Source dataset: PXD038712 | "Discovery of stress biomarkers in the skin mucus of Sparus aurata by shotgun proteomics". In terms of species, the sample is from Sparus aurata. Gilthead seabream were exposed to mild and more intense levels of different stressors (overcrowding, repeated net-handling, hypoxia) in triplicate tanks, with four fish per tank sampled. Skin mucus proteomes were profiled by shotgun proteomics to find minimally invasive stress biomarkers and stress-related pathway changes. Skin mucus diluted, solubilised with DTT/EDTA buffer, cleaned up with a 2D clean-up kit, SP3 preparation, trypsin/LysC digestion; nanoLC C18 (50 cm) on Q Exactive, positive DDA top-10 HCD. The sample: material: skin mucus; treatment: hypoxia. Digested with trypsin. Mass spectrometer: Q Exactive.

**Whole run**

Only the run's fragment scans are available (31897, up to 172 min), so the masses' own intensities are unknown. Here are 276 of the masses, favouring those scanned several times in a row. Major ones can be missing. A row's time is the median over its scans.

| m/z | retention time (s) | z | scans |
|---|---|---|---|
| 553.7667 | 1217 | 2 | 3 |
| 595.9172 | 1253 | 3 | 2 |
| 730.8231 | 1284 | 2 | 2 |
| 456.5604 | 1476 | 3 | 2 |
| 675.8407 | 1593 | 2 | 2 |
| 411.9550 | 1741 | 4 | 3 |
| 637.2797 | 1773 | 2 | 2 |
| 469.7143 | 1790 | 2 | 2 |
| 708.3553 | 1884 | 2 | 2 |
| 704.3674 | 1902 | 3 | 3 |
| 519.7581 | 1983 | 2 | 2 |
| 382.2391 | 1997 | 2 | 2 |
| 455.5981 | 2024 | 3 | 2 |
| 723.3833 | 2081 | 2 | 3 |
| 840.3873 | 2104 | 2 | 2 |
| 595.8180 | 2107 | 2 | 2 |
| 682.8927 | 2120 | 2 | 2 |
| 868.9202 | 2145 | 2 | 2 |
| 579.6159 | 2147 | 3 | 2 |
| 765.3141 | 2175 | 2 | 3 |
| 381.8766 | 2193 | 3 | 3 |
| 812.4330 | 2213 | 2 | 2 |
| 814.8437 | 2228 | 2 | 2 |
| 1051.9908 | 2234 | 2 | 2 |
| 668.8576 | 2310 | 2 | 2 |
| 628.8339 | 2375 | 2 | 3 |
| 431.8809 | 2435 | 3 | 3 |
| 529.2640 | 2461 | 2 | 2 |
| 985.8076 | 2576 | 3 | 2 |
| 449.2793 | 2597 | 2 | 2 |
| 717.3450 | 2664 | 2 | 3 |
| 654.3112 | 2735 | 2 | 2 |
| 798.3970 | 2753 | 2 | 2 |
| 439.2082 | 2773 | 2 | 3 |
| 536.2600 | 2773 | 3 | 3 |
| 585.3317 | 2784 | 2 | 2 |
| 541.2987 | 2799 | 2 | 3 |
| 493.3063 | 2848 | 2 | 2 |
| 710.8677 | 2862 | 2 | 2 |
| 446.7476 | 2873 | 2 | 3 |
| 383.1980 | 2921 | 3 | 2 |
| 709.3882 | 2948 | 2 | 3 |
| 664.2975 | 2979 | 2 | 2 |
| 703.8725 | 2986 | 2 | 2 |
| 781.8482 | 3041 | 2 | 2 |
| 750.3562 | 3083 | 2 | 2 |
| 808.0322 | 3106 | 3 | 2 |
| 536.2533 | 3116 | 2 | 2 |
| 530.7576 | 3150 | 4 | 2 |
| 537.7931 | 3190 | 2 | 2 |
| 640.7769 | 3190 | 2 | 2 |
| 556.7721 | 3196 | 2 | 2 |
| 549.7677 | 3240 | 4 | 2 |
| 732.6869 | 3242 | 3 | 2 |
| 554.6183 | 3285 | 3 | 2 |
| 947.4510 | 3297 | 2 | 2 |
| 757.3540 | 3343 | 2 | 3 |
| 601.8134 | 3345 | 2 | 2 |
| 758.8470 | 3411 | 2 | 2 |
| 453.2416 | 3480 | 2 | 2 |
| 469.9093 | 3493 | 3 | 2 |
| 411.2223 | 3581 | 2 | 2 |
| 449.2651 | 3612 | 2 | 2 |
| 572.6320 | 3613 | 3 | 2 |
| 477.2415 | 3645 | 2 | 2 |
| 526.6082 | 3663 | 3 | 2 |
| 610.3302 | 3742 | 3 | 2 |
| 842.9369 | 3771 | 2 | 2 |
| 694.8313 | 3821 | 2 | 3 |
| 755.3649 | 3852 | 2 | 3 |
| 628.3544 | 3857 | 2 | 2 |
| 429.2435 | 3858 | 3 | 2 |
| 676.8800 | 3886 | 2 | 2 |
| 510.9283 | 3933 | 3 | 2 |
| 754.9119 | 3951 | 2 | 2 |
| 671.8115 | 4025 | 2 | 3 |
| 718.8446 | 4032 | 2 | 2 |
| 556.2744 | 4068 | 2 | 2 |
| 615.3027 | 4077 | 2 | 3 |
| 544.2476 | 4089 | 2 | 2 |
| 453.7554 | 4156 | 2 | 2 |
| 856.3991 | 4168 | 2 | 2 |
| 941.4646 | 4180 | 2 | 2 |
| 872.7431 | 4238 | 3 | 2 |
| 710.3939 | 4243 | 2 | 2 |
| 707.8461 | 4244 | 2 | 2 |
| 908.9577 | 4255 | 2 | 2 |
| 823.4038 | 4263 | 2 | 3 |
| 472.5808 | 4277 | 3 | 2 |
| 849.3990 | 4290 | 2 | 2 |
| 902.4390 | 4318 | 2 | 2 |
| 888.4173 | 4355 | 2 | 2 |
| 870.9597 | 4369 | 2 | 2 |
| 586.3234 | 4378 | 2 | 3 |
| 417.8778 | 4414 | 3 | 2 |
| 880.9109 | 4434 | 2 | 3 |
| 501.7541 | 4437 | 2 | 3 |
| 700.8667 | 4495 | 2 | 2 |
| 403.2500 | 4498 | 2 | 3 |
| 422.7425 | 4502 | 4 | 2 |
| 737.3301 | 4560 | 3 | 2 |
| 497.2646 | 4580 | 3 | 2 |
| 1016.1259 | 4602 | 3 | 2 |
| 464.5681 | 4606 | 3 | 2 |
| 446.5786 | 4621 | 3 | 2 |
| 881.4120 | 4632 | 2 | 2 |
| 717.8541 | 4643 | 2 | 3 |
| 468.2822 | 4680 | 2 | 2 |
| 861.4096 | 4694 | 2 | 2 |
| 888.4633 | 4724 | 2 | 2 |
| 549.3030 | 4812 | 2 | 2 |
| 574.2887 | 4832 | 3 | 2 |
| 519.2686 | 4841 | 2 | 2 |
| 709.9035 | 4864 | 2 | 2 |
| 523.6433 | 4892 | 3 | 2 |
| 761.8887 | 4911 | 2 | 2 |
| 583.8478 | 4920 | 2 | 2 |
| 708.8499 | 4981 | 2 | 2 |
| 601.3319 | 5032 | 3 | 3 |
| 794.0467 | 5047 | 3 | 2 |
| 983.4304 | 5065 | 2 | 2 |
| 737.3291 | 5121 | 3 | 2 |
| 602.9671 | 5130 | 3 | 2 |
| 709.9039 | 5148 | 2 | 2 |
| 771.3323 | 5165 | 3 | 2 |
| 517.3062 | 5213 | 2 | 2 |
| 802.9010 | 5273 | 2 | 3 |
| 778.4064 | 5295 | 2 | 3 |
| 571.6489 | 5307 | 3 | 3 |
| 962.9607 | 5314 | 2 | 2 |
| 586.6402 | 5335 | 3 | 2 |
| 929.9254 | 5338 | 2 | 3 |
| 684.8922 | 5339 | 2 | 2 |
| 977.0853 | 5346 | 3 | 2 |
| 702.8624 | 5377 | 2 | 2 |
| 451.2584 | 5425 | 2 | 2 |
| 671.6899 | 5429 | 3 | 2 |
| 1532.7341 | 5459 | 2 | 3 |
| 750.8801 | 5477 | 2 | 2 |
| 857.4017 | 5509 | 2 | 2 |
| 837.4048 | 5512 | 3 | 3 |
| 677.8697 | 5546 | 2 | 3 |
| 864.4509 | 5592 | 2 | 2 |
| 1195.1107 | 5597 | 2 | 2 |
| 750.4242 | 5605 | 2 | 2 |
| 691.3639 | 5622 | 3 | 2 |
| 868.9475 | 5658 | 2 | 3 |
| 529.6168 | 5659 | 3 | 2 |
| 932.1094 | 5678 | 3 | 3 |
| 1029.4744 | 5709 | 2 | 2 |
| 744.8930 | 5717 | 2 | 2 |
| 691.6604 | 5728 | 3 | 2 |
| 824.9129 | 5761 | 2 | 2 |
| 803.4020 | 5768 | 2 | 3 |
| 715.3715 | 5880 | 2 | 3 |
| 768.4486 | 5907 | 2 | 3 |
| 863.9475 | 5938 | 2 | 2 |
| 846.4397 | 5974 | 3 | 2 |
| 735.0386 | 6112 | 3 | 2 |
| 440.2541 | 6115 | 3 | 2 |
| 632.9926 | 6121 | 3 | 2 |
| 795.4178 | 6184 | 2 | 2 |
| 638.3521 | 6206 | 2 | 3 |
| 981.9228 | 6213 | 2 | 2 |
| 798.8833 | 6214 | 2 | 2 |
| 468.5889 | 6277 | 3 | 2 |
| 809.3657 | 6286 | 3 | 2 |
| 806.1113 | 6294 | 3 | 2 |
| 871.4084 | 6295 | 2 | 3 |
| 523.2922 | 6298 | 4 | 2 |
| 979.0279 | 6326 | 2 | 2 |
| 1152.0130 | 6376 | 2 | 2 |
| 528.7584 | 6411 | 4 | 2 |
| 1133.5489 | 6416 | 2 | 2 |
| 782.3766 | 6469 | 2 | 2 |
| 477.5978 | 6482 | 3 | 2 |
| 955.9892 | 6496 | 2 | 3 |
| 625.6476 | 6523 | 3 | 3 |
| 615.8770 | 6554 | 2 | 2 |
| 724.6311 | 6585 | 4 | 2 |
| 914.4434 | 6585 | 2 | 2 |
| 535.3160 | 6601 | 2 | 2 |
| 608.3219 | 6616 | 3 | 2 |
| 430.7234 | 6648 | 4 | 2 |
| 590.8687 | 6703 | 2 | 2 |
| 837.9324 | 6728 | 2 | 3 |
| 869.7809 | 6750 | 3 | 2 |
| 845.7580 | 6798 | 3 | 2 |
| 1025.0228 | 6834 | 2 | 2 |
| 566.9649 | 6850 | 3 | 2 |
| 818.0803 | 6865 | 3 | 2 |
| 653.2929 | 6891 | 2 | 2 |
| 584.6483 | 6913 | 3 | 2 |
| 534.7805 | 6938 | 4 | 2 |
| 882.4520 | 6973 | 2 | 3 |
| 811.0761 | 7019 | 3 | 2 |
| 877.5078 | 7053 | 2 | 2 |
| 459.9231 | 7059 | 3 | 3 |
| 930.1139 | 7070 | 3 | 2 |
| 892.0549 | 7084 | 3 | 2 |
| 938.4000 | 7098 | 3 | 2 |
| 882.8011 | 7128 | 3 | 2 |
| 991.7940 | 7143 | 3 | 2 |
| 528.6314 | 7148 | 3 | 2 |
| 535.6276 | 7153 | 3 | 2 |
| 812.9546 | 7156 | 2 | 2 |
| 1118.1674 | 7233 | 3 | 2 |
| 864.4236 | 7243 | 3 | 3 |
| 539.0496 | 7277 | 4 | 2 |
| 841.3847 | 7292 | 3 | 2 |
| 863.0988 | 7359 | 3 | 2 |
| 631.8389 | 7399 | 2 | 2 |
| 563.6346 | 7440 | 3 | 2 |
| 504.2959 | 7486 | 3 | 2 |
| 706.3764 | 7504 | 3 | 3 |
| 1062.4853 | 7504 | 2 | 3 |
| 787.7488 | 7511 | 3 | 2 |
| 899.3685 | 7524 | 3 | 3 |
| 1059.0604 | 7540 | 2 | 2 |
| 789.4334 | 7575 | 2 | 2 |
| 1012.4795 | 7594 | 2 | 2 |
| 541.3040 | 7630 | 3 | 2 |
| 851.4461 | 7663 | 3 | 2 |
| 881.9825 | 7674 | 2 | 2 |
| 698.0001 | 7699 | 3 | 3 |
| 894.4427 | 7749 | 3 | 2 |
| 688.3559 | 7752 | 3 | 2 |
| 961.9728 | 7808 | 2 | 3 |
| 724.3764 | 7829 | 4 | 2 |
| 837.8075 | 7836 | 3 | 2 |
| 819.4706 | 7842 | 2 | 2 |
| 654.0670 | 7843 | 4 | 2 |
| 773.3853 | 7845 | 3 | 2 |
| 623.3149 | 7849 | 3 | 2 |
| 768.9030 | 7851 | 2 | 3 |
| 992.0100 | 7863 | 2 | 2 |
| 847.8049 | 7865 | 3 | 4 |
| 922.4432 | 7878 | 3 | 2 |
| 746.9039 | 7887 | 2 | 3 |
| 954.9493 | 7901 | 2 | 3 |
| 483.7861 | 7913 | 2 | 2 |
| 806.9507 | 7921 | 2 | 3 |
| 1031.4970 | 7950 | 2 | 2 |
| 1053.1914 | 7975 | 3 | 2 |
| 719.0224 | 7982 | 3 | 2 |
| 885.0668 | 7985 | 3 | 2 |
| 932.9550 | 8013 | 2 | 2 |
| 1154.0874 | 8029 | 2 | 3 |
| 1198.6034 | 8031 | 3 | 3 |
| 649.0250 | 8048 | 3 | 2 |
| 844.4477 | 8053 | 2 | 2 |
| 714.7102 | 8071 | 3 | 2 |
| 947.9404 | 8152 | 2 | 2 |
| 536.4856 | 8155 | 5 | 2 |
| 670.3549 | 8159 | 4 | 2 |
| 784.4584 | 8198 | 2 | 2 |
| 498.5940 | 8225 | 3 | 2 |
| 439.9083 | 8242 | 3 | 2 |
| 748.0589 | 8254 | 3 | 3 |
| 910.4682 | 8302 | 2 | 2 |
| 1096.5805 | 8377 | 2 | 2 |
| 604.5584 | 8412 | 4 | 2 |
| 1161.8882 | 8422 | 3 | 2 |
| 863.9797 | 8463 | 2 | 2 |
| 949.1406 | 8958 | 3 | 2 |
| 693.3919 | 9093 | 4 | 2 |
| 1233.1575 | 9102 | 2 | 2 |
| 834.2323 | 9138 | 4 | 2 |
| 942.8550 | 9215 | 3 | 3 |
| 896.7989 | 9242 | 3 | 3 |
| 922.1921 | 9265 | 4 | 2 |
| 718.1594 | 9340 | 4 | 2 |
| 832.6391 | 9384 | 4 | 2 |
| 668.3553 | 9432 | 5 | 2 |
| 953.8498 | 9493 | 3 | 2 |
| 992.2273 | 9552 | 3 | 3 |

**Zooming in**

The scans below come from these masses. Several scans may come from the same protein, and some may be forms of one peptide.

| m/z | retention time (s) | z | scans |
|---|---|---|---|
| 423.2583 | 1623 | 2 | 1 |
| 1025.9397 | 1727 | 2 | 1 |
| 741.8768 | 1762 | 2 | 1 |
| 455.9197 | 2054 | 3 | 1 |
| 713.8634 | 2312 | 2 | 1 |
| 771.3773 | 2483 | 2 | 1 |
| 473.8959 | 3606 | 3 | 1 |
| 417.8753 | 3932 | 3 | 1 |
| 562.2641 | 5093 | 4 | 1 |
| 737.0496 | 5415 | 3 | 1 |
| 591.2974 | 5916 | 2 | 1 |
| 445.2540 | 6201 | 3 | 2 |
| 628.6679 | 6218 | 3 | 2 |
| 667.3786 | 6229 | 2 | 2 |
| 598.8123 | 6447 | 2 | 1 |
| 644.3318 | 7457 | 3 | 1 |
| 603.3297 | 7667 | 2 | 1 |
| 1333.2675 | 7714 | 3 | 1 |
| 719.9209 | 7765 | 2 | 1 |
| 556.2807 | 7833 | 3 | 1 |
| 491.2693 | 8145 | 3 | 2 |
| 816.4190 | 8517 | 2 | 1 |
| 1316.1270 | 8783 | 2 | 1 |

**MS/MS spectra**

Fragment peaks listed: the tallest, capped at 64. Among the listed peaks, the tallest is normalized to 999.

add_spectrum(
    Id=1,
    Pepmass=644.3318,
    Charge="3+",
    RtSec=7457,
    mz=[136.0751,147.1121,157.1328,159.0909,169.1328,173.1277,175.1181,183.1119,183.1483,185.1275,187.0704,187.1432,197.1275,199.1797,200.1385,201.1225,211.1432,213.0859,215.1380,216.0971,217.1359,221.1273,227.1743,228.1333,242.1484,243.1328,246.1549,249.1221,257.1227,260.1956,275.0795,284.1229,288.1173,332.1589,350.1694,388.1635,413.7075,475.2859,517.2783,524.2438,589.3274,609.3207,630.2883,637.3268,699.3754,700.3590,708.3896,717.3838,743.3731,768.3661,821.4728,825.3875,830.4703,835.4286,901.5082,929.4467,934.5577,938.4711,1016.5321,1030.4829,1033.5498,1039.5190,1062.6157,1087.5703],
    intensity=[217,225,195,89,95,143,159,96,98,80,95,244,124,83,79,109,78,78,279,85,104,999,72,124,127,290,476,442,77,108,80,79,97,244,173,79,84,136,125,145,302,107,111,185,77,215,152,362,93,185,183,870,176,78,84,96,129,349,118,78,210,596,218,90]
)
Sequences that fit: {"LELC(+57.02)NLTADALQNSQLK": "secure"}
Source protein: Calpain-1 catalytic subunit (CAPN1, A0A671V5F1)
Identified fragments:
- y6+, 717.38
- y5+, 589.33
- b2+, 243.13
- a2+, 215.14
- y1+, 147.11
- y6-NH3+, 700.36
- y7+, 830.47
- y4+, 475.29
- y9+, 1016.53
- b5+, 630.29
- y2+, 260.20
- TAD internal, 288.12
- b6+, 743.37
- y10+, 1087.57
- y8+, 901.51
- LC(+57.02)N internal, 388.16
- b9+, 1030.48
- y6-H2O+, 699.38

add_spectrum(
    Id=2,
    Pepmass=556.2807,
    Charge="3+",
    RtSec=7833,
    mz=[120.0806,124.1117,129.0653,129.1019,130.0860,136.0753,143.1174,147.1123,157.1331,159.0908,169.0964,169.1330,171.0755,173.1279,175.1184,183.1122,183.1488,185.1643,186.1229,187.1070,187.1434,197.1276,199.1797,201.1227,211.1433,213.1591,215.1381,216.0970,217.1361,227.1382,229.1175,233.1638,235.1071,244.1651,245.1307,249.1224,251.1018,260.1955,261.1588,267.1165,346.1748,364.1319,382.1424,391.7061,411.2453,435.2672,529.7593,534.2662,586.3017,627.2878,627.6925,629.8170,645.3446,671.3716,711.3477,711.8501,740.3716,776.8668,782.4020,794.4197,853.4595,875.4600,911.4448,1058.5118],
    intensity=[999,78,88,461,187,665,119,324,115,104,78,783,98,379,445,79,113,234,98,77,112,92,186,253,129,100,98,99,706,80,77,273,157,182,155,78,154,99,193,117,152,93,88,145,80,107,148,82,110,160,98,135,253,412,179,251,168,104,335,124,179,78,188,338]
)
Sequences that fit: {"IMYSIFEHSFHVR via the M+1 peak": "secure"}
Source protein: Glycine--tRNA ligase (GARS1, A0A671WF47)
Identified fragments:
- Imm-F, 120.08
- a2+, 217.14
- Imm-Y, 136.08
- y1+, 175.12
- y8+, 1058.51
- y6+, 782.40
- y5+, 645.34
- y11++ 13C, 711.85
- y7+, 911.44
- y11++, 711.35
- b2+, 245.13
- y8++, 529.76
- y6++, 391.71
- y10++, 629.82
- y9++, 586.30
- y12++, 776.87
- MYS-H2O internal, 364.13
- MYS internal, 382.14
- y3+, 411.25

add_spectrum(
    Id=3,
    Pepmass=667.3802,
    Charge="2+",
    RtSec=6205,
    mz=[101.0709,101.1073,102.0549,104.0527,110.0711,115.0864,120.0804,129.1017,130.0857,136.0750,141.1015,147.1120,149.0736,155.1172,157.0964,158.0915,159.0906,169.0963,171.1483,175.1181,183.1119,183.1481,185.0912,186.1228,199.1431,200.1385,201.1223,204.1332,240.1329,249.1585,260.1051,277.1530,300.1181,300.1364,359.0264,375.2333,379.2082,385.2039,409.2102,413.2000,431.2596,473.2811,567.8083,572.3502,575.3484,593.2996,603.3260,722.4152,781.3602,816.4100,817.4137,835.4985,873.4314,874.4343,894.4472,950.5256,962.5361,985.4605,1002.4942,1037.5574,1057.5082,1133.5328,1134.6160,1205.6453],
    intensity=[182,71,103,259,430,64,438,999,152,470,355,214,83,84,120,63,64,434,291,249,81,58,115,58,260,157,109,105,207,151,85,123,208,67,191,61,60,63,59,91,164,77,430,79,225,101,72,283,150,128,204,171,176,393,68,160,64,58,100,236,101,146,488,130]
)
Sequences that fit: {"KAPSDLFSIISR": "secure"}
Source protein: Calpain-1 catalytic subunit (CAPN1, A0A671V5F1)
Identified fragments:
- y10+, 1134.62
- Imm-F, 120.08
- y10++, 567.81
- y6+, 722.42
- y1+, 175.12
- y9+, 1037.56
- y5+, 575.35
- PSD internal, 300.12
- y7+, 835.50
- y8+, 950.53
- b2+, 200.14
- y11+, 1205.65
- PSDL internal, 413.20
- b2-NH3+, 183.11
- y11++, 603.33
- a1+, 101.11
- y1-NH3+, 158.09
- y3+, 375.23

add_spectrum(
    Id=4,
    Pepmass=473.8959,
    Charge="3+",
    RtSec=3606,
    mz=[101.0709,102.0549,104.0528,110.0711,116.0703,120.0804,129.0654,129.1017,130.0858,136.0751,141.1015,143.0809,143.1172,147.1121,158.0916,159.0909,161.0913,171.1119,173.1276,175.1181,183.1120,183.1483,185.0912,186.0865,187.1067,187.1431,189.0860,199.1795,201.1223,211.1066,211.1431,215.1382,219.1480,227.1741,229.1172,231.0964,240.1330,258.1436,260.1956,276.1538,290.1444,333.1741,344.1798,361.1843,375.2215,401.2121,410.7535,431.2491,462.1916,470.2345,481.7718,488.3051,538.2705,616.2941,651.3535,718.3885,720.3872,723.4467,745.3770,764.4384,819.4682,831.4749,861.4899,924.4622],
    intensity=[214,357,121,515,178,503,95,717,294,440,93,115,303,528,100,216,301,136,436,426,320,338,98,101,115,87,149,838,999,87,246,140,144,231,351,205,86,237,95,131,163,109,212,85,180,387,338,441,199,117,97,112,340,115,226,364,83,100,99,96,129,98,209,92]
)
Sequences that fit: {"TSSGYGFHLHGEK": "probable"}
Source protein: Na(+)/H(+) exchange regulatory cofactor NHE-RF (NHERF1, A0A671VYK4)
Identified fragments:
- y1-H2O+, 129.10
- y1+, 147.11
- Imm-H, 110.07
- Imm-F, 120.08
- Imm-Y, 136.08
- Imm-E, 102.05
- a2+, 161.09
- y1-NH3+, 130.09
- y2-H2O+, 258.14
- b2+, 189.09
- y2+, 276.15
- y4+, 470.23
- y11++, 616.29
- y3+, 333.17
- y8+, 924.46
Another precursor seems to contribute: EVVETPLLHPER, 3+, precursor 473.59. Ions: y1+ 175.12, b2+ 229.12, y3+ 401.21, y4+ 538.27, y5+ 651.35, y6+ 764.44, y7+ 861.49

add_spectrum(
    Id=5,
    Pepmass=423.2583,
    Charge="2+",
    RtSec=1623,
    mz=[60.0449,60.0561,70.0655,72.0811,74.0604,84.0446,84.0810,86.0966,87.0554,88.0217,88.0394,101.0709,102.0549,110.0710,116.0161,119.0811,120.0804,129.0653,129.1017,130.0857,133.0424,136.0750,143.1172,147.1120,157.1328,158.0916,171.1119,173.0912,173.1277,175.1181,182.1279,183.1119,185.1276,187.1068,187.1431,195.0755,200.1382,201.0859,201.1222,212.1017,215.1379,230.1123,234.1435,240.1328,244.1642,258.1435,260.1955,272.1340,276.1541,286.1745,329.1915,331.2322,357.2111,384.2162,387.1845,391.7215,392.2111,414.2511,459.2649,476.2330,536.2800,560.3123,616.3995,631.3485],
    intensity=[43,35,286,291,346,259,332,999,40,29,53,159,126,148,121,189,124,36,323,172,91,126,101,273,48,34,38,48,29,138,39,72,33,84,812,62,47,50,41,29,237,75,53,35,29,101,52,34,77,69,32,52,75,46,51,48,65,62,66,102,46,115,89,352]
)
Sequences that fit: {"TQSVVAIK": "outside chance"}
Source protein: non-specific serine/threonine protein kinase (stk26, A0A671TNA9), if the peptide is right
Identified fragments:
- Imm-L/I, 86.10
- a1+, 74.06
- Imm-K-NH3, 84.08
- y1-H2O+, 129.10
- Imm-V, 72.08
- y1+, 147.11
- Imm-Q-NH3, 84.04
- y1-NH3+, 130.09
- Imm-Q, 101.07
- y6+, 616.40
- b2+, 230.11
- SVVA internal, 357.21
- precursor-H2O++, 414.25
- y2+, 260.20
- y3+, 331.23
- Imm-S, 60.04
- b2-H2O+, 212.10
Another precursor seems to contribute: TLATGLNR, 2+, precursor 423.25. Ions: y1+ 175.12, b2+ 215.14, b3+ 286.17, y4+ 459.26, y5+ 560.31, y6+ 631.35

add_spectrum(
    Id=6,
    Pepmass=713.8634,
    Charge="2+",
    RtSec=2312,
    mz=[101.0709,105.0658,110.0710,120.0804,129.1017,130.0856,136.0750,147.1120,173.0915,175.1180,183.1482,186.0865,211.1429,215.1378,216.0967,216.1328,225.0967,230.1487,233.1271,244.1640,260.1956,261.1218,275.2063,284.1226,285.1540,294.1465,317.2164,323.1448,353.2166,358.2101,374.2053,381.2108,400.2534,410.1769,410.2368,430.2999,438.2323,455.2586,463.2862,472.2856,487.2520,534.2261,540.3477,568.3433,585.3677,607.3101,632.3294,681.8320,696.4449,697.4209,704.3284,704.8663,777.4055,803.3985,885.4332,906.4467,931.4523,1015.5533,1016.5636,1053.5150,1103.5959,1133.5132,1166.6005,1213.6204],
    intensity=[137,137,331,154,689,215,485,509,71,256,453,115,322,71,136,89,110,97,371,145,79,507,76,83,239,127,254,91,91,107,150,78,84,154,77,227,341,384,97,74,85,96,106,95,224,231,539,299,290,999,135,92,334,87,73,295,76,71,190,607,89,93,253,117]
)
Sequences that fit: {"YPIFEGQETSKK": "secure"}
Source protein: Glycine--tRNA ligase (GARS1, A0A671WF47)
Identified fragments:
- y1-H2O+, 129.10
- y9+, 1053.52
- y11++, 632.33
- y1+, 147.11
- b2+, 261.12
- Imm-Y, 136.08
- a2+, 233.13
- y7+, 777.41
- y8+, 906.45
- y10+, 1166.60
- y1-NH3+, 130.09
- Imm-F, 120.08
- b3+, 374.21
- Imm-Q, 101.07
- PIF internal, 358.21
- y4+, 463.29
- PIFE internal, 487.25
- y2+, 275.21

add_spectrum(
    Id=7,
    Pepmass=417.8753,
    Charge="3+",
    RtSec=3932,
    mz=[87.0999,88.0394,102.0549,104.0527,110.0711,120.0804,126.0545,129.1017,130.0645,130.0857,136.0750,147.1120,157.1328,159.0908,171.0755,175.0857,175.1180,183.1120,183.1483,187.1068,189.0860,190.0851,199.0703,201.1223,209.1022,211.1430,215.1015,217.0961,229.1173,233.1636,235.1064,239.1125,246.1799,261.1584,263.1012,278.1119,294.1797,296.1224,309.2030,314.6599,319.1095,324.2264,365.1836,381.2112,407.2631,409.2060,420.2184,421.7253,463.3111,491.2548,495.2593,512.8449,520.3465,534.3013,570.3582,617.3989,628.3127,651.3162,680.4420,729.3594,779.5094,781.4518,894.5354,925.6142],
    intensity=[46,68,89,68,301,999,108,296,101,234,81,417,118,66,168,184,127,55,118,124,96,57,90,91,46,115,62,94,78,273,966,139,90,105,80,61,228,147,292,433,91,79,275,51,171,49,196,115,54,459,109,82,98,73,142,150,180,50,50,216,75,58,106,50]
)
Sequences that fit: {"DFFLTHASSAR": "secure"}
Source protein: Calpain-1 catalytic subunit (CAPN1, A0A671V5F1)
Identified fragments:
- Imm-F, 120.08
- a2+, 235.11
- y5+, 491.25
- y6++, 314.66
- Imm-H, 110.07
- y7++, 365.18
- FL-CO internal, 233.16
- y7+, 729.36
- y4+, 420.22
- y6+, 628.31
- TH internal, 239.11
- y1+, 175.12
- y8++, 421.73
- y9++, 495.26
- FL internal, 261.16
- b2+, 263.10
- a1+, 88.04
- HA internal, 209.10

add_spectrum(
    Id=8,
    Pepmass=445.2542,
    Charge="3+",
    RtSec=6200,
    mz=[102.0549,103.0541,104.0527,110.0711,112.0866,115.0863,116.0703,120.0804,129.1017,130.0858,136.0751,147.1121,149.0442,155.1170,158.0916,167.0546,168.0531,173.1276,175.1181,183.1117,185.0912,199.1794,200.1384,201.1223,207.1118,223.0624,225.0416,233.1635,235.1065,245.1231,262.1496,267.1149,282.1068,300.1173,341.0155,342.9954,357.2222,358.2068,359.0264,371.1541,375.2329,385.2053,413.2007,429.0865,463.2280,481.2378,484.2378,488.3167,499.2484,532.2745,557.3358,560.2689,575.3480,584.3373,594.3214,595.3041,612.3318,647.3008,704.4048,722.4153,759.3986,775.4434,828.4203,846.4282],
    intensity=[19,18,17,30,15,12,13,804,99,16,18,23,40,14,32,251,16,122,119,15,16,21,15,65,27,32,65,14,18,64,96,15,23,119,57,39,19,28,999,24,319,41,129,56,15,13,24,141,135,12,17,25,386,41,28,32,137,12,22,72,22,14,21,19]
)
The same neutral mass as scan 3, in a different charge state and at about the same time. The peaks in common include that scan's b2+, y1+, y3+, y5+ and y6+.
Sequences that fit: {"KAPSDLFSIISR": "secure"}
Source protein: Calpain-1 catalytic subunit (CAPN1, A0A671V5F1)
Identified fragments:
- Imm-F, 120.08
- y5+, 575.35
- y3+, 375.23
- y4+, 488.32
- b6+, 612.33
- b5+, 499.25
- PSDL internal, 413.20
- SI-CO internal, 173.13
- PSD internal, 300.12
- y1+, 175.12
- y2+, 262.15
- y6+, 722.42
- SI internal, 201.12
- y2-NH3+, 245.12
- a6+, 584.34
- b6-NH3+, 595.30
- y1-NH3+, 158.09
- y3-NH3+, 358.21
- b6-H2O+, 594.32
- FS-CO internal, 207.11
- PSDLF internal, 560.27
- APSD internal, 371.15
- PSD-H2O internal, 282.11
- b7+, 759.40
- y6-H2O+, 704.40
- b8-H2O+, 828.42
- y3-H2O+, 357.22
- b8+, 846.43
- FS internal, 235.11
- y5-H2O+, 557.34
- PS internal, 185.09
- b2+, 200.14
- b2-NH3+, 183.11
- Imm-R-NH3, 112.09
- b5-H2O+, 481.24
- PSDLFS internal, 647.30

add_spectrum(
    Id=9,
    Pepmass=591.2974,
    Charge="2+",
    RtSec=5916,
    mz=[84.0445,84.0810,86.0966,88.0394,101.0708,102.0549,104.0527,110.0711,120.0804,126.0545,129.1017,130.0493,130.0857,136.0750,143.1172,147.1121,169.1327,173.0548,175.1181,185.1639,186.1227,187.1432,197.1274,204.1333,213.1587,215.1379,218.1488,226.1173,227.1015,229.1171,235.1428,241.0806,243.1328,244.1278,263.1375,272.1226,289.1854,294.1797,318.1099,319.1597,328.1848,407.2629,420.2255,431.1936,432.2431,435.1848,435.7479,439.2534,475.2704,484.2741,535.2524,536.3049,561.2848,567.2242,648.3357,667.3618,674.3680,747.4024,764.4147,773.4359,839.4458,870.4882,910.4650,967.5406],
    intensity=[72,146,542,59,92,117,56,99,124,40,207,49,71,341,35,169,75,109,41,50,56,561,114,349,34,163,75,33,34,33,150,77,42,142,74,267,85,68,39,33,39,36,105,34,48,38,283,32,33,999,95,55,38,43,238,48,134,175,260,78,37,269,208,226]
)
Sequences that fit: {"DGVYVLDMAAK": "secure"}
Source protein: ATP-citrate synthase (ACLY, A0A671XM43)
Identified fragments:
- Imm-L/I, 86.10
- Imm-Y, 136.08
- b3+, 272.12
- y6+, 648.34
- y8+, 910.47
- y1-H2O+, 129.10
- y7+, 747.40
- y1+, 147.11
- Imm-K-NH3, 84.08
- a3+, 244.13
- b2+, 173.05
- y4+, 420.23
- y5+, 535.25
- y3+, 289.19
- y2+, 218.15
- y1-NH3+, 130.09
- a1+, 88.04
- Imm-M, 104.05
- DMA internal, 318.11
- VLD internal, 328.18
- b4+, 435.18
- LDMA internal, 431.19
Another precursor seems to contribute: TLPPVLELDGK, 2+, precursor 591.34. Ions: y2+ 204.13, b2+ 215.14, y3+ 319.16, y4+ 432.24, y5+ 561.28, y6+ 674.37, y7+ 773.44, y8+ 870.49, y9+ 967.54

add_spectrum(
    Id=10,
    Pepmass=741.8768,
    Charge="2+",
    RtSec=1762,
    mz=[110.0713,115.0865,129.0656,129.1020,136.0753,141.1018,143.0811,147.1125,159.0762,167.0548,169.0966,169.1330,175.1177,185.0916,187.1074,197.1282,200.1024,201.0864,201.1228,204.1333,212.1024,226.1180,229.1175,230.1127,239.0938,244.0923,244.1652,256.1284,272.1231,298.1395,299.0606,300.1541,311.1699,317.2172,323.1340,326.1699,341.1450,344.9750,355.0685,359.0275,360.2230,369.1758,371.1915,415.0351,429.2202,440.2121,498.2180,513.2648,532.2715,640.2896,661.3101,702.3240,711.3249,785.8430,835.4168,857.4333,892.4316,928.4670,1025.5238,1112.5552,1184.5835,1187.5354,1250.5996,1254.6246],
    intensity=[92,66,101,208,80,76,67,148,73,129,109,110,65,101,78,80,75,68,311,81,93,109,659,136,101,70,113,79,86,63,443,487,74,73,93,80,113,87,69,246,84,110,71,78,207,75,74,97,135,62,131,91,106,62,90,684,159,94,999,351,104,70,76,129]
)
Sequences that fit: {"VEAASPAPVEGDAAAK": "secure"}
Source protein: Myristoylated alanine-rich C-kinase substrate (marcksa, A0A671UES0)
Identified fragments:
- y11+, 1025.52
- y9+, 857.43
- b2+, 229.12
- b3+, 300.15
- y12+, 1112.56
- a2+, 201.12
- y1-H2O+, 129.10
- y9++, 429.22
- y1+, 147.11
- AAS internal, 230.11
- y6+, 532.27
- y7+, 661.31
- y14+, 1254.62
- PV-CO internal, 169.13
- PA internal, 169.10
- SP internal, 185.09
- y11++, 513.26
- y10+, 928.47
- AAS-H2O internal, 212.10
- EAA internal, 272.12
- y4+, 360.22
- PV internal, 197.13
- PVE internal, 326.17
- ASP internal, 256.13
- PA-CO internal, 141.10
- b5-H2O+, 440.21
- PVEGD internal, 498.22
- AS internal, 159.08
- b4+, 371.19
- GDA internal, 244.09
- EA internal, 201.09
- AA internal, 143.08
- AA-CO internal, 115.09

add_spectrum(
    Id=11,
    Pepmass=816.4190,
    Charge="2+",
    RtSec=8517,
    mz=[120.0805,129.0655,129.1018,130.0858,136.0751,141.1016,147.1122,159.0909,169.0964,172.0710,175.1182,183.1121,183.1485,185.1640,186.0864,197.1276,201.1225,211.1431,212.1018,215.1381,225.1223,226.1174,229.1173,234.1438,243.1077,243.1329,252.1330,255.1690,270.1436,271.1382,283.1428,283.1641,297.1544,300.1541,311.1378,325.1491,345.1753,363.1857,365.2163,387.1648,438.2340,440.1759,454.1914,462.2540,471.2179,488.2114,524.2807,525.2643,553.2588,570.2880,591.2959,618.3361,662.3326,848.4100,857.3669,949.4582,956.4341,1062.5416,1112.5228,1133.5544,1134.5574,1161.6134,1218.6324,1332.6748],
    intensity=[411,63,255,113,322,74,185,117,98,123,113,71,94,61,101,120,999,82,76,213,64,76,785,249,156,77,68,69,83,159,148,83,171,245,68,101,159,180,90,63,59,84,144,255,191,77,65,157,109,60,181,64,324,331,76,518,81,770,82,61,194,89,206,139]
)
Sequences that fit: {"DLANGVLTWAEVESK": "secure"}
Source protein: Glycine--tRNA ligase (GARS1, A0A671WF47)
Identified fragments:
- a2+, 201.12
- b2+, 229.12
- y9+, 1062.54
- y8+, 949.46
- y7+, 848.41
- y6+, 662.33
- y4+, 462.25
- y1-H2O+, 129.10
- y2+, 234.14
- b3+, 300.15
- LT internal, 215.14
- y11+, 1218.63
- b5+, 471.22
- y1+, 147.11
- y5+, 591.30
- y3+, 363.19
- y3-H2O+, 345.18
- NGV internal, 271.14
- ANG internal, 243.11
- b5-NH3+, 454.19
- y12+, 1332.67
- NG internal, 172.07
- LT-H2O internal, 197.13
- Imm-W, 159.09
- y1-NH3+, 130.09
- b6-NH3+, 553.26
- AN internal, 186.09
- y10+, 1161.61
- TWAE internal, 488.21
- WAE internal, 387.16
- b6+, 570.29

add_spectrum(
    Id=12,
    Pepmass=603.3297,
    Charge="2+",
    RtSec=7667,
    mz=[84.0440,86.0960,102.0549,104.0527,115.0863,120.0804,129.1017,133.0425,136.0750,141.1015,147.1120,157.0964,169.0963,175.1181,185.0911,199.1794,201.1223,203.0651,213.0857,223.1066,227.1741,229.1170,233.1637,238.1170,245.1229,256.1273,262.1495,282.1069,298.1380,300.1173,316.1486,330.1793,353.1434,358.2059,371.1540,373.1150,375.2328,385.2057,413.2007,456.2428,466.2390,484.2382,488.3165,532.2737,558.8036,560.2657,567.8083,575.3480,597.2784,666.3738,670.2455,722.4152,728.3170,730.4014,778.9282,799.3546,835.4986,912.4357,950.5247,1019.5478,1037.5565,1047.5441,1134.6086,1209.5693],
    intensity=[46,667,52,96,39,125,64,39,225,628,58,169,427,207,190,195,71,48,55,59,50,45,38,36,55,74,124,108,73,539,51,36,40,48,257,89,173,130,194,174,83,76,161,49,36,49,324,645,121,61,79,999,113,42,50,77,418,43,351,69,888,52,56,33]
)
Compared with scan 8, the neutral mass is about 128.10 Da lighter. The peaks in common include scan 8's y1+, y2+, y3+, y4+, y5+ and y6+. Shifted by that mass: that scan's b5+ to 371.15 (b4+ here), b6+ to 484.24 (b5+ here).
Sequences that fit: {"APSDLFSIISR": "secure"}
Source protein: Calpain-1 catalytic subunit (CAPN1, A0A671V5F1)
Identified fragments:
- y6+, 722.42
- y9+, 1037.56
- Imm-L/I, 86.10
- y5+, 575.35
- a2+, 141.10
- PSD internal, 300.12
- b2+, 169.10
- y7+, 835.50
- y8+, 950.52
- y10++, 567.81
- b4+, 371.15
- y1+, 175.12
- II-CO internal, 199.18
- PSDL internal, 413.20
- PS internal, 185.09
- a5+, 456.24
- y3+, 375.23
- PS-CO internal, 157.10
- y4+, 488.32
- Imm-F, 120.08
- y2+, 262.15
- PSD-H2O internal, 282.11
- b5+, 484.24
- b3+, 256.13
- SDL-H2O internal, 298.14
- SI internal, 201.12
- y9-H2O+, 1019.55
- y10+, 1134.61
- y2-NH3+, 245.12
- SDL internal, 316.15
- II internal, 227.17
- PSDLF internal, 560.27
- y3-NH3+, 358.21
- SD internal, 203.07
- DL internal, 229.12
- b4-H2O+, 353.14
- b3-H2O+, 238.12
- y10-H2O++, 558.80

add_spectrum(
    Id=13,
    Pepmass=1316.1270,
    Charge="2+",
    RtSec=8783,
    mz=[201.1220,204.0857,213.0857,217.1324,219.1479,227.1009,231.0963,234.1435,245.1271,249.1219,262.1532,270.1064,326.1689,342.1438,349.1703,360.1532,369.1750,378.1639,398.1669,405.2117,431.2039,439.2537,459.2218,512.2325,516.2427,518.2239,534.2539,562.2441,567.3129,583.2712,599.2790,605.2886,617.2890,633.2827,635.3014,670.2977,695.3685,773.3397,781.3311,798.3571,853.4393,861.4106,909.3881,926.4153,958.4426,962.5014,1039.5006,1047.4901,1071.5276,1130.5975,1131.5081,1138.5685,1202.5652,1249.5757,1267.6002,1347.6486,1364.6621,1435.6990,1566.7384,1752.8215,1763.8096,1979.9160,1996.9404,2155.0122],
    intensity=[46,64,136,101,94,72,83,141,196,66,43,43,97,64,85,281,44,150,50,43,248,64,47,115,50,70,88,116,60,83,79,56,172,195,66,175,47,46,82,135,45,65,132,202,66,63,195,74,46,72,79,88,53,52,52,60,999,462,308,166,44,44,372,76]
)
Sequences that fit: {"ETFVGTPFWMAPEVIQQSAYDSK": "secure"}
Source protein: non-specific serine/threonine protein kinase (stk26, A0A671TNA9)
Identified fragments:
- y12+, 1364.66
- y13+, 1435.70
- y17+, 1996.94
- y14+, 1566.74
- b3-H2O+, 360.15
- PFW internal, 431.20
- y8+, 926.42
- PF internal, 245.13
- y9+, 1039.50
- PFWMA internal, 633.28
- y6+, 670.30
- b6-H2O+, 617.29
- y15+, 1752.82
- b3+, 378.16
- y2+, 234.14
- b2-H2O+, 213.09
- y7+, 798.36
- y8-NH3+, 909.39
- PFWM internal, 562.24
- y4+, 512.23
- PF-CO internal, 217.13
- PEV internal, 326.17
- y10+, 1138.57
- b5+, 534.25
- y3+, 349.17
- y5+, 583.27
- b2+, 231.10
- y7-NH3+, 781.33
- y19+, 2155.01
- b9-H2O+, 1047.49
- PE internal, 227.10
- TF internal, 249.12
- b6+, 635.30
- b8-H2O+, 861.41
- PEVI internal, 439.25
- PEVIQ internal, 567.31
- b11-H2O+, 1249.58
- b5-H2O+, 516.24
- PEVIQQ internal, 695.37
- b4-H2O+, 459.22
- y17-NH3+, 1979.92
- TFVG internal, 405.21

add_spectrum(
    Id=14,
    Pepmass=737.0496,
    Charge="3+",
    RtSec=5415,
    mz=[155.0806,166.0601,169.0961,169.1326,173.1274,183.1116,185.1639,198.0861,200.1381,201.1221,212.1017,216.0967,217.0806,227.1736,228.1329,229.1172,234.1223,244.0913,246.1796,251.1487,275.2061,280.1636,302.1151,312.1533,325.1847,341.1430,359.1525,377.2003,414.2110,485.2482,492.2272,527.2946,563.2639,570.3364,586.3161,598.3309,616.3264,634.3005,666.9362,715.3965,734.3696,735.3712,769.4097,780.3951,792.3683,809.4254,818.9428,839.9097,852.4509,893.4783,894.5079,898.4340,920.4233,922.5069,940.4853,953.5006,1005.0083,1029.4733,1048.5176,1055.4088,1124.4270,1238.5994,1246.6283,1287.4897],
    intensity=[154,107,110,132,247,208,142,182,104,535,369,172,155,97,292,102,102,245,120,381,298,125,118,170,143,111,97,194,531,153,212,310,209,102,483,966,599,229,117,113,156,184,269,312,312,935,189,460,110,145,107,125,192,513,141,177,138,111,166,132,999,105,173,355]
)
Sequences that fit: {"LSEDQVTEQLLTHVPEDKK": "secure"}
Source protein: a variant or close relative of ATP-citrate synthase (ACLY, A0A671XM43)
Identified fragments:
- y5+, 616.33
- b2+, 201.12
- y2+, 275.21
- y13++, 769.41
- a2+, 173.13
- b2-H2O+, 183.11
- y14++, 818.94
- y8+, 953.50
- b3-H2O+, 312.15
- y18++, 1048.52
- y16++, 940.49
- y17++, 1005.01
- y6+, 715.40
- TEQ-H2O internal, 341.14
- y7+, 852.45
- TEQ internal, 359.15

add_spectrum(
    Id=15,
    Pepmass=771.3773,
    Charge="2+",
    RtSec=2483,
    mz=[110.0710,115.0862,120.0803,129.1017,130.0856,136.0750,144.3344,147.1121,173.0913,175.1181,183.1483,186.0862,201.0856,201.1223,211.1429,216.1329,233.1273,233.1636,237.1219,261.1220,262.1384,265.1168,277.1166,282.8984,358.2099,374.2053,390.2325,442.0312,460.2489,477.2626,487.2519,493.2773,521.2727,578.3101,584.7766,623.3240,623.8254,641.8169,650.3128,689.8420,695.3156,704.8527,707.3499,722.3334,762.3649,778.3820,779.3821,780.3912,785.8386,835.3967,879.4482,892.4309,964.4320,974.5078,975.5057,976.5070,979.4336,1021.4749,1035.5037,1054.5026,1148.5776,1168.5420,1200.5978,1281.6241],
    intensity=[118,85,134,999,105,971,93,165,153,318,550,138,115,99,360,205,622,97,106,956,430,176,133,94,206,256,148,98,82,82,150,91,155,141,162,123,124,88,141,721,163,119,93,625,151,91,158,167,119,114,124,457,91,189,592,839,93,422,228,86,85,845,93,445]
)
Against scan 6, the neutral mass is about 115.03 Da heavier. Recurring here: that scan's b2+ and b3+. Shifted by that mass: scan 6's y1+ to 262.14 (y2+ here), y2+ to 390.23 (y3+ here), y4+ to 578.31 (y5+ here), y7+ to 892.43 (y8+ here), y8+ to 1021.47 (y9+ here).
Sequences that fit: {"YPIFEGQETSKKD": "secure"}
Source protein: Glycine--tRNA ligase (GARS1, A0A671WF47)
Identified fragments:
- Imm-Y, 136.08
- b2+, 261.12
- y10+, 1168.54
- y12++, 689.84
- a2+, 233.13
- PI-CO internal, 183.15
- y8+, 892.43
- y11+, 1281.62
- y2+, 262.14
- y9+, 1021.47
- PI internal, 211.14
- b3+, 374.21
- PIF internal, 358.21
- SK internal, 216.13
- y10++, 584.78
- b4+, 521.27
- precursor-H2O++, 762.36
- PIFE internal, 487.25
- y3+, 390.23
- y5+, 578.31
- b5+, 650.31
- GQ internal, 186.09
- Imm-F, 120.08
- FE internal, 277.12
- b12++, 704.85
- b7+, 835.40
- b8+, 964.43
- a4+, 493.28
- y4+, 477.26

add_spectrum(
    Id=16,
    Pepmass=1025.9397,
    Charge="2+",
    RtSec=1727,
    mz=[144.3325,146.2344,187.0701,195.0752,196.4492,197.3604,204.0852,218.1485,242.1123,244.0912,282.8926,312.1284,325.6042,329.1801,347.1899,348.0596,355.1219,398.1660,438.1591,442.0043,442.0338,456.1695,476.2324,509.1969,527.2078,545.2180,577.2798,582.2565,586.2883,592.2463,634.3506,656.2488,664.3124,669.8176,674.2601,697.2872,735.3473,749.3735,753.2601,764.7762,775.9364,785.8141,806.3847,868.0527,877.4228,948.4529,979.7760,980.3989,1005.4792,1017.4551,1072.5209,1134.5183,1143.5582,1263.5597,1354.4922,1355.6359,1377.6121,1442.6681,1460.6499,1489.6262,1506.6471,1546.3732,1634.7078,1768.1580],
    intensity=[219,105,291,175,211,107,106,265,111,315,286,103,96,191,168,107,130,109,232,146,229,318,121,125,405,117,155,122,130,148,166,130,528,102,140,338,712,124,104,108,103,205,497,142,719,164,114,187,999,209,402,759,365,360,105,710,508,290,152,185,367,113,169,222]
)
Sequences that fit: {"ETGEGAENEEGAAAASTEEAK": "secure"}
Source protein: Myristoylated alanine-rich C-kinase substrate (marcksa, A0A671UES0)
Identified fragments:
- y11+, 1005.48
- y12+, 1134.52
- y9+, 877.42
- y7+, 735.35
- y6+, 664.31
- y14+, 1377.61
- y8+, 806.38
- b6-H2O+, 527.21
- y15+, 1506.65
- y13+, 1263.56
- b5-H2O+, 456.17
- EN internal, 244.09
- GE internal, 187.07
- y2+, 218.15
- y3-H2O+, 329.18
- y15-NH3+, 1489.63
- y17+, 1634.71
- y3+, 347.19
- y10+, 948.45
- y5+, 577.28
- b7+, 674.26
- b7-H2O+, 656.25
- y4+, 476.23
- b6+, 545.22

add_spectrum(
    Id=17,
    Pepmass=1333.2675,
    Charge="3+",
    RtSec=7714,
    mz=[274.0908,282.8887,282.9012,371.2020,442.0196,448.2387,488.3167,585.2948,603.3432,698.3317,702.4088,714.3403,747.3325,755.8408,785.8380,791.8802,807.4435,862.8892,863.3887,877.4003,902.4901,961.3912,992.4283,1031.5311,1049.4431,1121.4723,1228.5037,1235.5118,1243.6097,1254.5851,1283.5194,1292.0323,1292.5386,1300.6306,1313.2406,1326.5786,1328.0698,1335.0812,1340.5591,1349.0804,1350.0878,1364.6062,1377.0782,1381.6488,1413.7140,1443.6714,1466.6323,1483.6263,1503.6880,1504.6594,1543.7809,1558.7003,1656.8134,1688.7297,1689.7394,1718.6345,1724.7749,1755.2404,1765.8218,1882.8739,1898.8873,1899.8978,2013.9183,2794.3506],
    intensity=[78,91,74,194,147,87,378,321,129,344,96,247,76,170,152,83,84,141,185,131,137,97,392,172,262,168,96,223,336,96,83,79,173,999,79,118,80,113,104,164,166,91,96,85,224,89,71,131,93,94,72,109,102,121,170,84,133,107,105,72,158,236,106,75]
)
Sequences that fit: unassigned

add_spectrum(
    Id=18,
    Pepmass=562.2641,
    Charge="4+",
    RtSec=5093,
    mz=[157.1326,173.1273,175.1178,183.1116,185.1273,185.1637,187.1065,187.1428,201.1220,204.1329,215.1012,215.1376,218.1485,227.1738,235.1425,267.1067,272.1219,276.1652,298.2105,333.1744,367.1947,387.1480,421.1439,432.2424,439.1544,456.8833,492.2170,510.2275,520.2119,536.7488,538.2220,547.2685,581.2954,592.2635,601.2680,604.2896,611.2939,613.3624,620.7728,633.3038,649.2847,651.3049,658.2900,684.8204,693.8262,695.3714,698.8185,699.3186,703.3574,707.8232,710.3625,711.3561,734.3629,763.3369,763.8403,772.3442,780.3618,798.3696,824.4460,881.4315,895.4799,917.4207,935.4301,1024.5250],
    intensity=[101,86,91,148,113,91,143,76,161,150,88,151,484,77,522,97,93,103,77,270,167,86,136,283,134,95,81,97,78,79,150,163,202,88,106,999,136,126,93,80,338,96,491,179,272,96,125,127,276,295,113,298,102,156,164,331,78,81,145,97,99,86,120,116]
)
Sequences that fit: {"EGDHVLFHHEGGVEVGDVDAK": "probable"}
Source protein: a variant or close relative of ATP-citrate synthase (ACLY, A0A671XM43)
Identified fragments:
- y6+, 604.29
- b12++, 658.29
- y2+, 218.15
- b12-H2O++, 649.28
- b14++, 772.34
- b13++, 707.82
- y4+, 432.24
- y7+, 703.36
- y3+, 333.17
- b14-H2O++ 13C, 763.84
- y5+, 547.27
- y2-NH3+, 201.12
- b14-H2O++, 763.34
- b5+, 538.22
- DV-CO internal, 187.11
- b4-H2O+, 421.14
- b4+, 439.15
- b13-H2O++ 13C, 699.32
- b13-H2O++, 698.82
- b8+, 935.43
- b10++, 601.27
- a5+, 510.23
- HE internal, 267.11
- b6+, 651.30
- VGD internal, 272.12
- b11-H2O++, 620.77
- DV internal, 215.10
- b10-H2O++, 592.26
- b8-H2O+, 917.42
- GDVD internal, 387.15
- b7+, 798.37
- b9++, 536.75
- b7-H2O+, 780.36
- b5-H2O+, 520.21

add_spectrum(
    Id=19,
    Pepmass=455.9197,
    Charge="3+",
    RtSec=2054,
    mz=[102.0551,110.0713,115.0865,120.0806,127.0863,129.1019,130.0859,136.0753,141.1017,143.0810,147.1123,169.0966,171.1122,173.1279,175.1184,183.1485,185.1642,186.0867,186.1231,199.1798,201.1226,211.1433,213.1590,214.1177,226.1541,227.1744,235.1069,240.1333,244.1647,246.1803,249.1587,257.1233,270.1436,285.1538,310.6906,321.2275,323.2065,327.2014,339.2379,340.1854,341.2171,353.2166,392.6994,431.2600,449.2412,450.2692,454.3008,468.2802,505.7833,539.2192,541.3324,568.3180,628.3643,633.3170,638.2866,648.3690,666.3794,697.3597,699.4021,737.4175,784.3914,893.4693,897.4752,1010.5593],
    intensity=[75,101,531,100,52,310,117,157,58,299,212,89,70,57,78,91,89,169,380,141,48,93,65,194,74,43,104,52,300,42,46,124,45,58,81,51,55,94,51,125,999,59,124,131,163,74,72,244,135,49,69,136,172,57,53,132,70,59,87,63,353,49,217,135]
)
Sequences that fit: {"AANVLLSEHGQVK": "secure"}
Source protein: non-specific serine/threonine protein kinase (stk26, A0A671TNA9)
Identified fragments:
- a2+, 115.09
- y7+, 784.39
- y1-H2O+, 129.10
- b2+, 143.08
- y8+, 897.48
- y1+, 147.11
- y8++, 449.24
- y5+, 568.32
- y9+, 1010.56
- y9++, 505.78
- y4+, 431.26
- b3+, 257.12
- y7++, 392.70
- y1-NH3+, 130.09
- Imm-H, 110.07
- NVL internal, 327.20
- Imm-E, 102.06
- y6+, 697.36
- ANV internal, 285.15
- y2+, 246.18
Another precursor seems to contribute: KPLEPTASSLPPK, 3+, precursor 455.60. Ions: b2+ 226.15, y2+ 244.16, b3+ 339.24, y3+ 341.22, y4+ 454.30, b4+ 468.28, y5+ 541.33, y6+ 628.36, b6+ 666.38, y7+ 699.40, b7+ 737.42

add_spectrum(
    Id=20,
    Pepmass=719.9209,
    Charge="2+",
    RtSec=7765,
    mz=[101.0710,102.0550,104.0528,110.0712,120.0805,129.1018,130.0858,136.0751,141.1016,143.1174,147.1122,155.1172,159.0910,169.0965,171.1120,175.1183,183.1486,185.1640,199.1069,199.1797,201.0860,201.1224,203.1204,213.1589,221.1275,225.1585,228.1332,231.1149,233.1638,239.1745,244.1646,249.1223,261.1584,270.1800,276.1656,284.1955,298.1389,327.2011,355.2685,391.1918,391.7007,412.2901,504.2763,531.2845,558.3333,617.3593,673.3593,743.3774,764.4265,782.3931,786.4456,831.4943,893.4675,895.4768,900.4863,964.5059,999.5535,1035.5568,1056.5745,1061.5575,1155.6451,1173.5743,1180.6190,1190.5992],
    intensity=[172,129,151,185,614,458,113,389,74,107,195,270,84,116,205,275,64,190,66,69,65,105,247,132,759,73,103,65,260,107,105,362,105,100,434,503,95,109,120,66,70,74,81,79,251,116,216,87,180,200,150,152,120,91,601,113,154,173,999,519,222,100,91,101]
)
Sequences that fit: {"LGLVGVNLDLNGVR": "secure"}
Source protein: ATP-citrate synthase (ACLY, A0A671XM43)
Identified fragments:
- y10+, 1056.57
- y8+, 900.49
- b3+, 284.20
- y1+, 175.12
- y5+, 558.33
- y11+, 1155.65
- y6+, 673.36
- b2+, 171.11
- y9+, 999.55
- y7+, 786.45
- VNL internal, 327.20
- a2+, 143.12
- GLV internal, 270.18

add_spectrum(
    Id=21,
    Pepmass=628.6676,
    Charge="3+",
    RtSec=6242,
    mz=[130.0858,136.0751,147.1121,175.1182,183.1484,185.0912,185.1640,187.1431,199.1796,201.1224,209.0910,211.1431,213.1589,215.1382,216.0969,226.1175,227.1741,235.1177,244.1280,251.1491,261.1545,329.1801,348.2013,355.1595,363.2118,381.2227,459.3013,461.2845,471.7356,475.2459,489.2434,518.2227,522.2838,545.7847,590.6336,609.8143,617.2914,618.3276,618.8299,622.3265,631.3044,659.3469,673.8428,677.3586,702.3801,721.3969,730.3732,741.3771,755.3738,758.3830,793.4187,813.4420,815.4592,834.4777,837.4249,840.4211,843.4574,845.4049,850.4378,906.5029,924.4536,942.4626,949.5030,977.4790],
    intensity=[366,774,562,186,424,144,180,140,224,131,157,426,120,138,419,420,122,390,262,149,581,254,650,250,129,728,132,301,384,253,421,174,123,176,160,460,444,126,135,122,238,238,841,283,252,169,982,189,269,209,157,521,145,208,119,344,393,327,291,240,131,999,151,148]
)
Sequences that fit: {"LPAGEYVIVPSTFEPHK": "secure"}
Source protein: Calpain-1 catalytic subunit (CAPN1, A0A671V5F1)
Identified fragments:
- y8+, 942.46
- b7+, 730.37
- Imm-Y, 136.08
- y3+, 381.22
- y1+, 147.11
- PAGEYV internal, 617.29
- b2+, 211.14
- a2+, 183.15
- PAG internal, 226.12
- b8+, 843.46
- y8++, 471.74
- y1-NH3+, 130.09
- y7+, 845.40
- a7+, 702.38
- PAGE internal, 355.16
- b6+, 631.30
- y6+, 758.38
- PAGEY internal, 518.22
- a8+, 815.46
- y11-NH3++, 618.83
- y8-H2O+, 924.45
- y3-H2O+, 363.21
- y15++, 837.42
Another precursor seems to contribute: AREPPALDVVIFDGVRK, 3+, precursor 628.02. Ions: y4+ 459.30, b6+ 622.33, y6+ 721.40, y7+ 834.48, b8+ 850.44, b9+ 949.50

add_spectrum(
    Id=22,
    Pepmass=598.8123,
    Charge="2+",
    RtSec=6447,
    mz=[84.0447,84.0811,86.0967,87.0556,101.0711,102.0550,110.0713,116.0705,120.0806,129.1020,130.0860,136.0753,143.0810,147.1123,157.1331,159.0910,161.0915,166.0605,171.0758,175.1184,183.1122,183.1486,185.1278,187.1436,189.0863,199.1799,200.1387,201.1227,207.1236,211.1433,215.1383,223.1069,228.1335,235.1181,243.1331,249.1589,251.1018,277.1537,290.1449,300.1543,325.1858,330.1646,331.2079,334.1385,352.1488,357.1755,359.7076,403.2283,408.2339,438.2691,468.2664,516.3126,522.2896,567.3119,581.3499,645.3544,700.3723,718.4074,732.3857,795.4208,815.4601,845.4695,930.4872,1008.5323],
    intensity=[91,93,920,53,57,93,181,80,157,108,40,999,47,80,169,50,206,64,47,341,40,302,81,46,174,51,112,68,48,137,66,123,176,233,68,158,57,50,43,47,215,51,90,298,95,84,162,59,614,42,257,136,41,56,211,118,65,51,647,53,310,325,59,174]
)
Sequences that fit: {"TSYLSELIDR": "secure"}
Source protein: non-specific serine/threonine protein kinase (stk26, A0A671TNA9)
Identified fragments:
- Imm-Y, 136.08
- Imm-L/I, 86.10
- y6+, 732.39
- y1+, 175.12
- y7+, 845.47
- b3-H2O+, 334.14
- a2+, 161.09
- b2+, 189.09
- y8+, 1008.53
- YL-CO internal, 249.16
- y4+, 516.31
- SY-CO internal, 223.11
- y5+, 645.35
- b3+, 352.15
- Imm-E, 102.06
- Imm-E-H2O, 84.04
- LS internal, 201.12
- EL internal, 243.13
- EL-CO internal, 215.14
- y3+, 403.23
- SY internal, 251.10
- LSE internal, 330.16
- YL internal, 277.15
- b2-H2O+, 171.08
- y2+, 290.14
- LS-H2O internal, 183.11

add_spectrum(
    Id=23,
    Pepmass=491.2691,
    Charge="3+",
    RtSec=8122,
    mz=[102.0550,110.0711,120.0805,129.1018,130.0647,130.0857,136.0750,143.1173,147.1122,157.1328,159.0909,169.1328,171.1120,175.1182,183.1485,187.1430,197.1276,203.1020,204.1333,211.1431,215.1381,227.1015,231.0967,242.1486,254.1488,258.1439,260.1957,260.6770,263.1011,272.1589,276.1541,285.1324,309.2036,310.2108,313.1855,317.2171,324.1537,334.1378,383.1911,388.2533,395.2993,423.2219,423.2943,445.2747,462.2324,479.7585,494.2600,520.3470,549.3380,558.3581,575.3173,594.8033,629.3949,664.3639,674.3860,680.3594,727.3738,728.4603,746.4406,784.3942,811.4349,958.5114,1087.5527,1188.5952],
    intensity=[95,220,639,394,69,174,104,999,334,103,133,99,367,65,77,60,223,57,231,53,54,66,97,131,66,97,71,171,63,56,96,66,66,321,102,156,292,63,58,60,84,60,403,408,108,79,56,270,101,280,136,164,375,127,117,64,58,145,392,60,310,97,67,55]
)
Sequences that fit: {"LGLTEFHVLWEK": "secure"}
Source protein: Calpain-1 catalytic subunit (CAPN1, A0A671V5F1)
Identified fragments:
- a2+, 143.12
- Imm-F, 120.08
- y1-H2O+, 129.10
- b2+, 171.11
- y1+, 147.11
- y6+, 811.43
- Imm-H, 110.07
- y1-NH3+, 130.09
- y9++, 594.80
- y4+, 575.32
- Imm-W, 159.09
- y5+, 674.39
- y3+, 462.23
- y7+, 958.51
- y2-H2O+, 258.14
- y2+, 276.15
- Imm-E, 102.06
- y7++, 479.76
- y8+, 1087.55
- GLT-H2O internal, 254.15
- GLT internal, 272.16
- y9+, 1188.60

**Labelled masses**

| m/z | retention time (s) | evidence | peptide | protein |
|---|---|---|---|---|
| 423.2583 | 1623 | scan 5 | TQSVVAIK (only a guess) | stk26, if the peptide is right |
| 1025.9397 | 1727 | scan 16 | ETGEGAENEEGAAAASTEEAK | marcksa |
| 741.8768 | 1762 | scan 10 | VEAASPAPVEGDAAAK | marcksa |
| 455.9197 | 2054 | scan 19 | AANVLLSEHGQVK | stk26 |
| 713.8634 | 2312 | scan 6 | YPIFEGQETSKK | GARS1 |
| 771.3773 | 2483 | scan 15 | YPIFEGQETSKKD | GARS1 |
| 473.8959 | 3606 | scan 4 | TSSGYGFHLHGEK | NHERF1 |
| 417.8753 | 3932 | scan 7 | DFFLTHASSAR | CAPN1 |
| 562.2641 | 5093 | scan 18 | EGDHVLFHHEGGVEVGDVDAK | a variant or close relative of ACLY |
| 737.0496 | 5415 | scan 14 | LSEDQVTEQLLTHVPEDKK | a variant or close relative of ACLY |
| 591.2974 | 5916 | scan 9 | DGVYVLDMAAK | ACLY |
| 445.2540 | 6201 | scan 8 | KAPSDLFSIISR | CAPN1 |
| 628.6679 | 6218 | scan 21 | LPAGEYVIVPSTFEPHK | CAPN1 |
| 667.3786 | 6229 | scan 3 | KAPSDLFSIISR | CAPN1 |
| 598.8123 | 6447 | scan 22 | TSYLSELIDR | stk26 |
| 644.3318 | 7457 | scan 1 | LELC(+57.02)NLTADALQNSQLK | CAPN1 |
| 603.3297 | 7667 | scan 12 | APSDLFSIISR | CAPN1 |
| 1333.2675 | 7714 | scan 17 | not assigned | - |
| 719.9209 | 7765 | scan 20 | LGLVGVNLDLNGVR | ACLY |
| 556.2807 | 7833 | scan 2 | IMYSIFEHSFHVR via the M+1 peak | GARS1 |
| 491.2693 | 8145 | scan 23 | LGLTEFHVLWEK | CAPN1 |
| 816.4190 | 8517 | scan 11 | DLANGVLTWAEVESK | GARS1 |
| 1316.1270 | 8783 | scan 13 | ETFVGTPFWMAPEVIQQSAYDSK | stk26 |

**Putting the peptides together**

- Scans 1, 3, 7, 8, 12, 21 and 23: 6 peptides of Calpain-1 catalytic subunit (CAPN1, A0A671V5F1). These scans cover residues 225-236, 344-360, 454-464, 480-496 and 596-607 of its 705 residues.
- Scans 2, 6, 11 and 15: 4 peptides of Glycine--tRNA ligase (GARS1, A0A671WF47). These scans cover residues 593-605 and 717-744 of its 744 residues.
- Scans 9, 14, 18 and 20: 4 peptides of ATP-citrate synthase (ACLY, A0A671XM43) or of its close relatives.
- Scans 10 and 16: 2 peptides of Myristoylated alanine-rich C-kinase substrate (marcksa, A0A671UES0). These scans cover residues 113-128 and 168-188 of its 285 residues.
- Scans 13, 19 and 22: 3 peptides of non-specific serine/threonine protein kinase (stk26, A0A671TNA9). These scans cover residues 184-196, 214-236 and 318-327 of its 458 residues. Scan 5 may belong here too.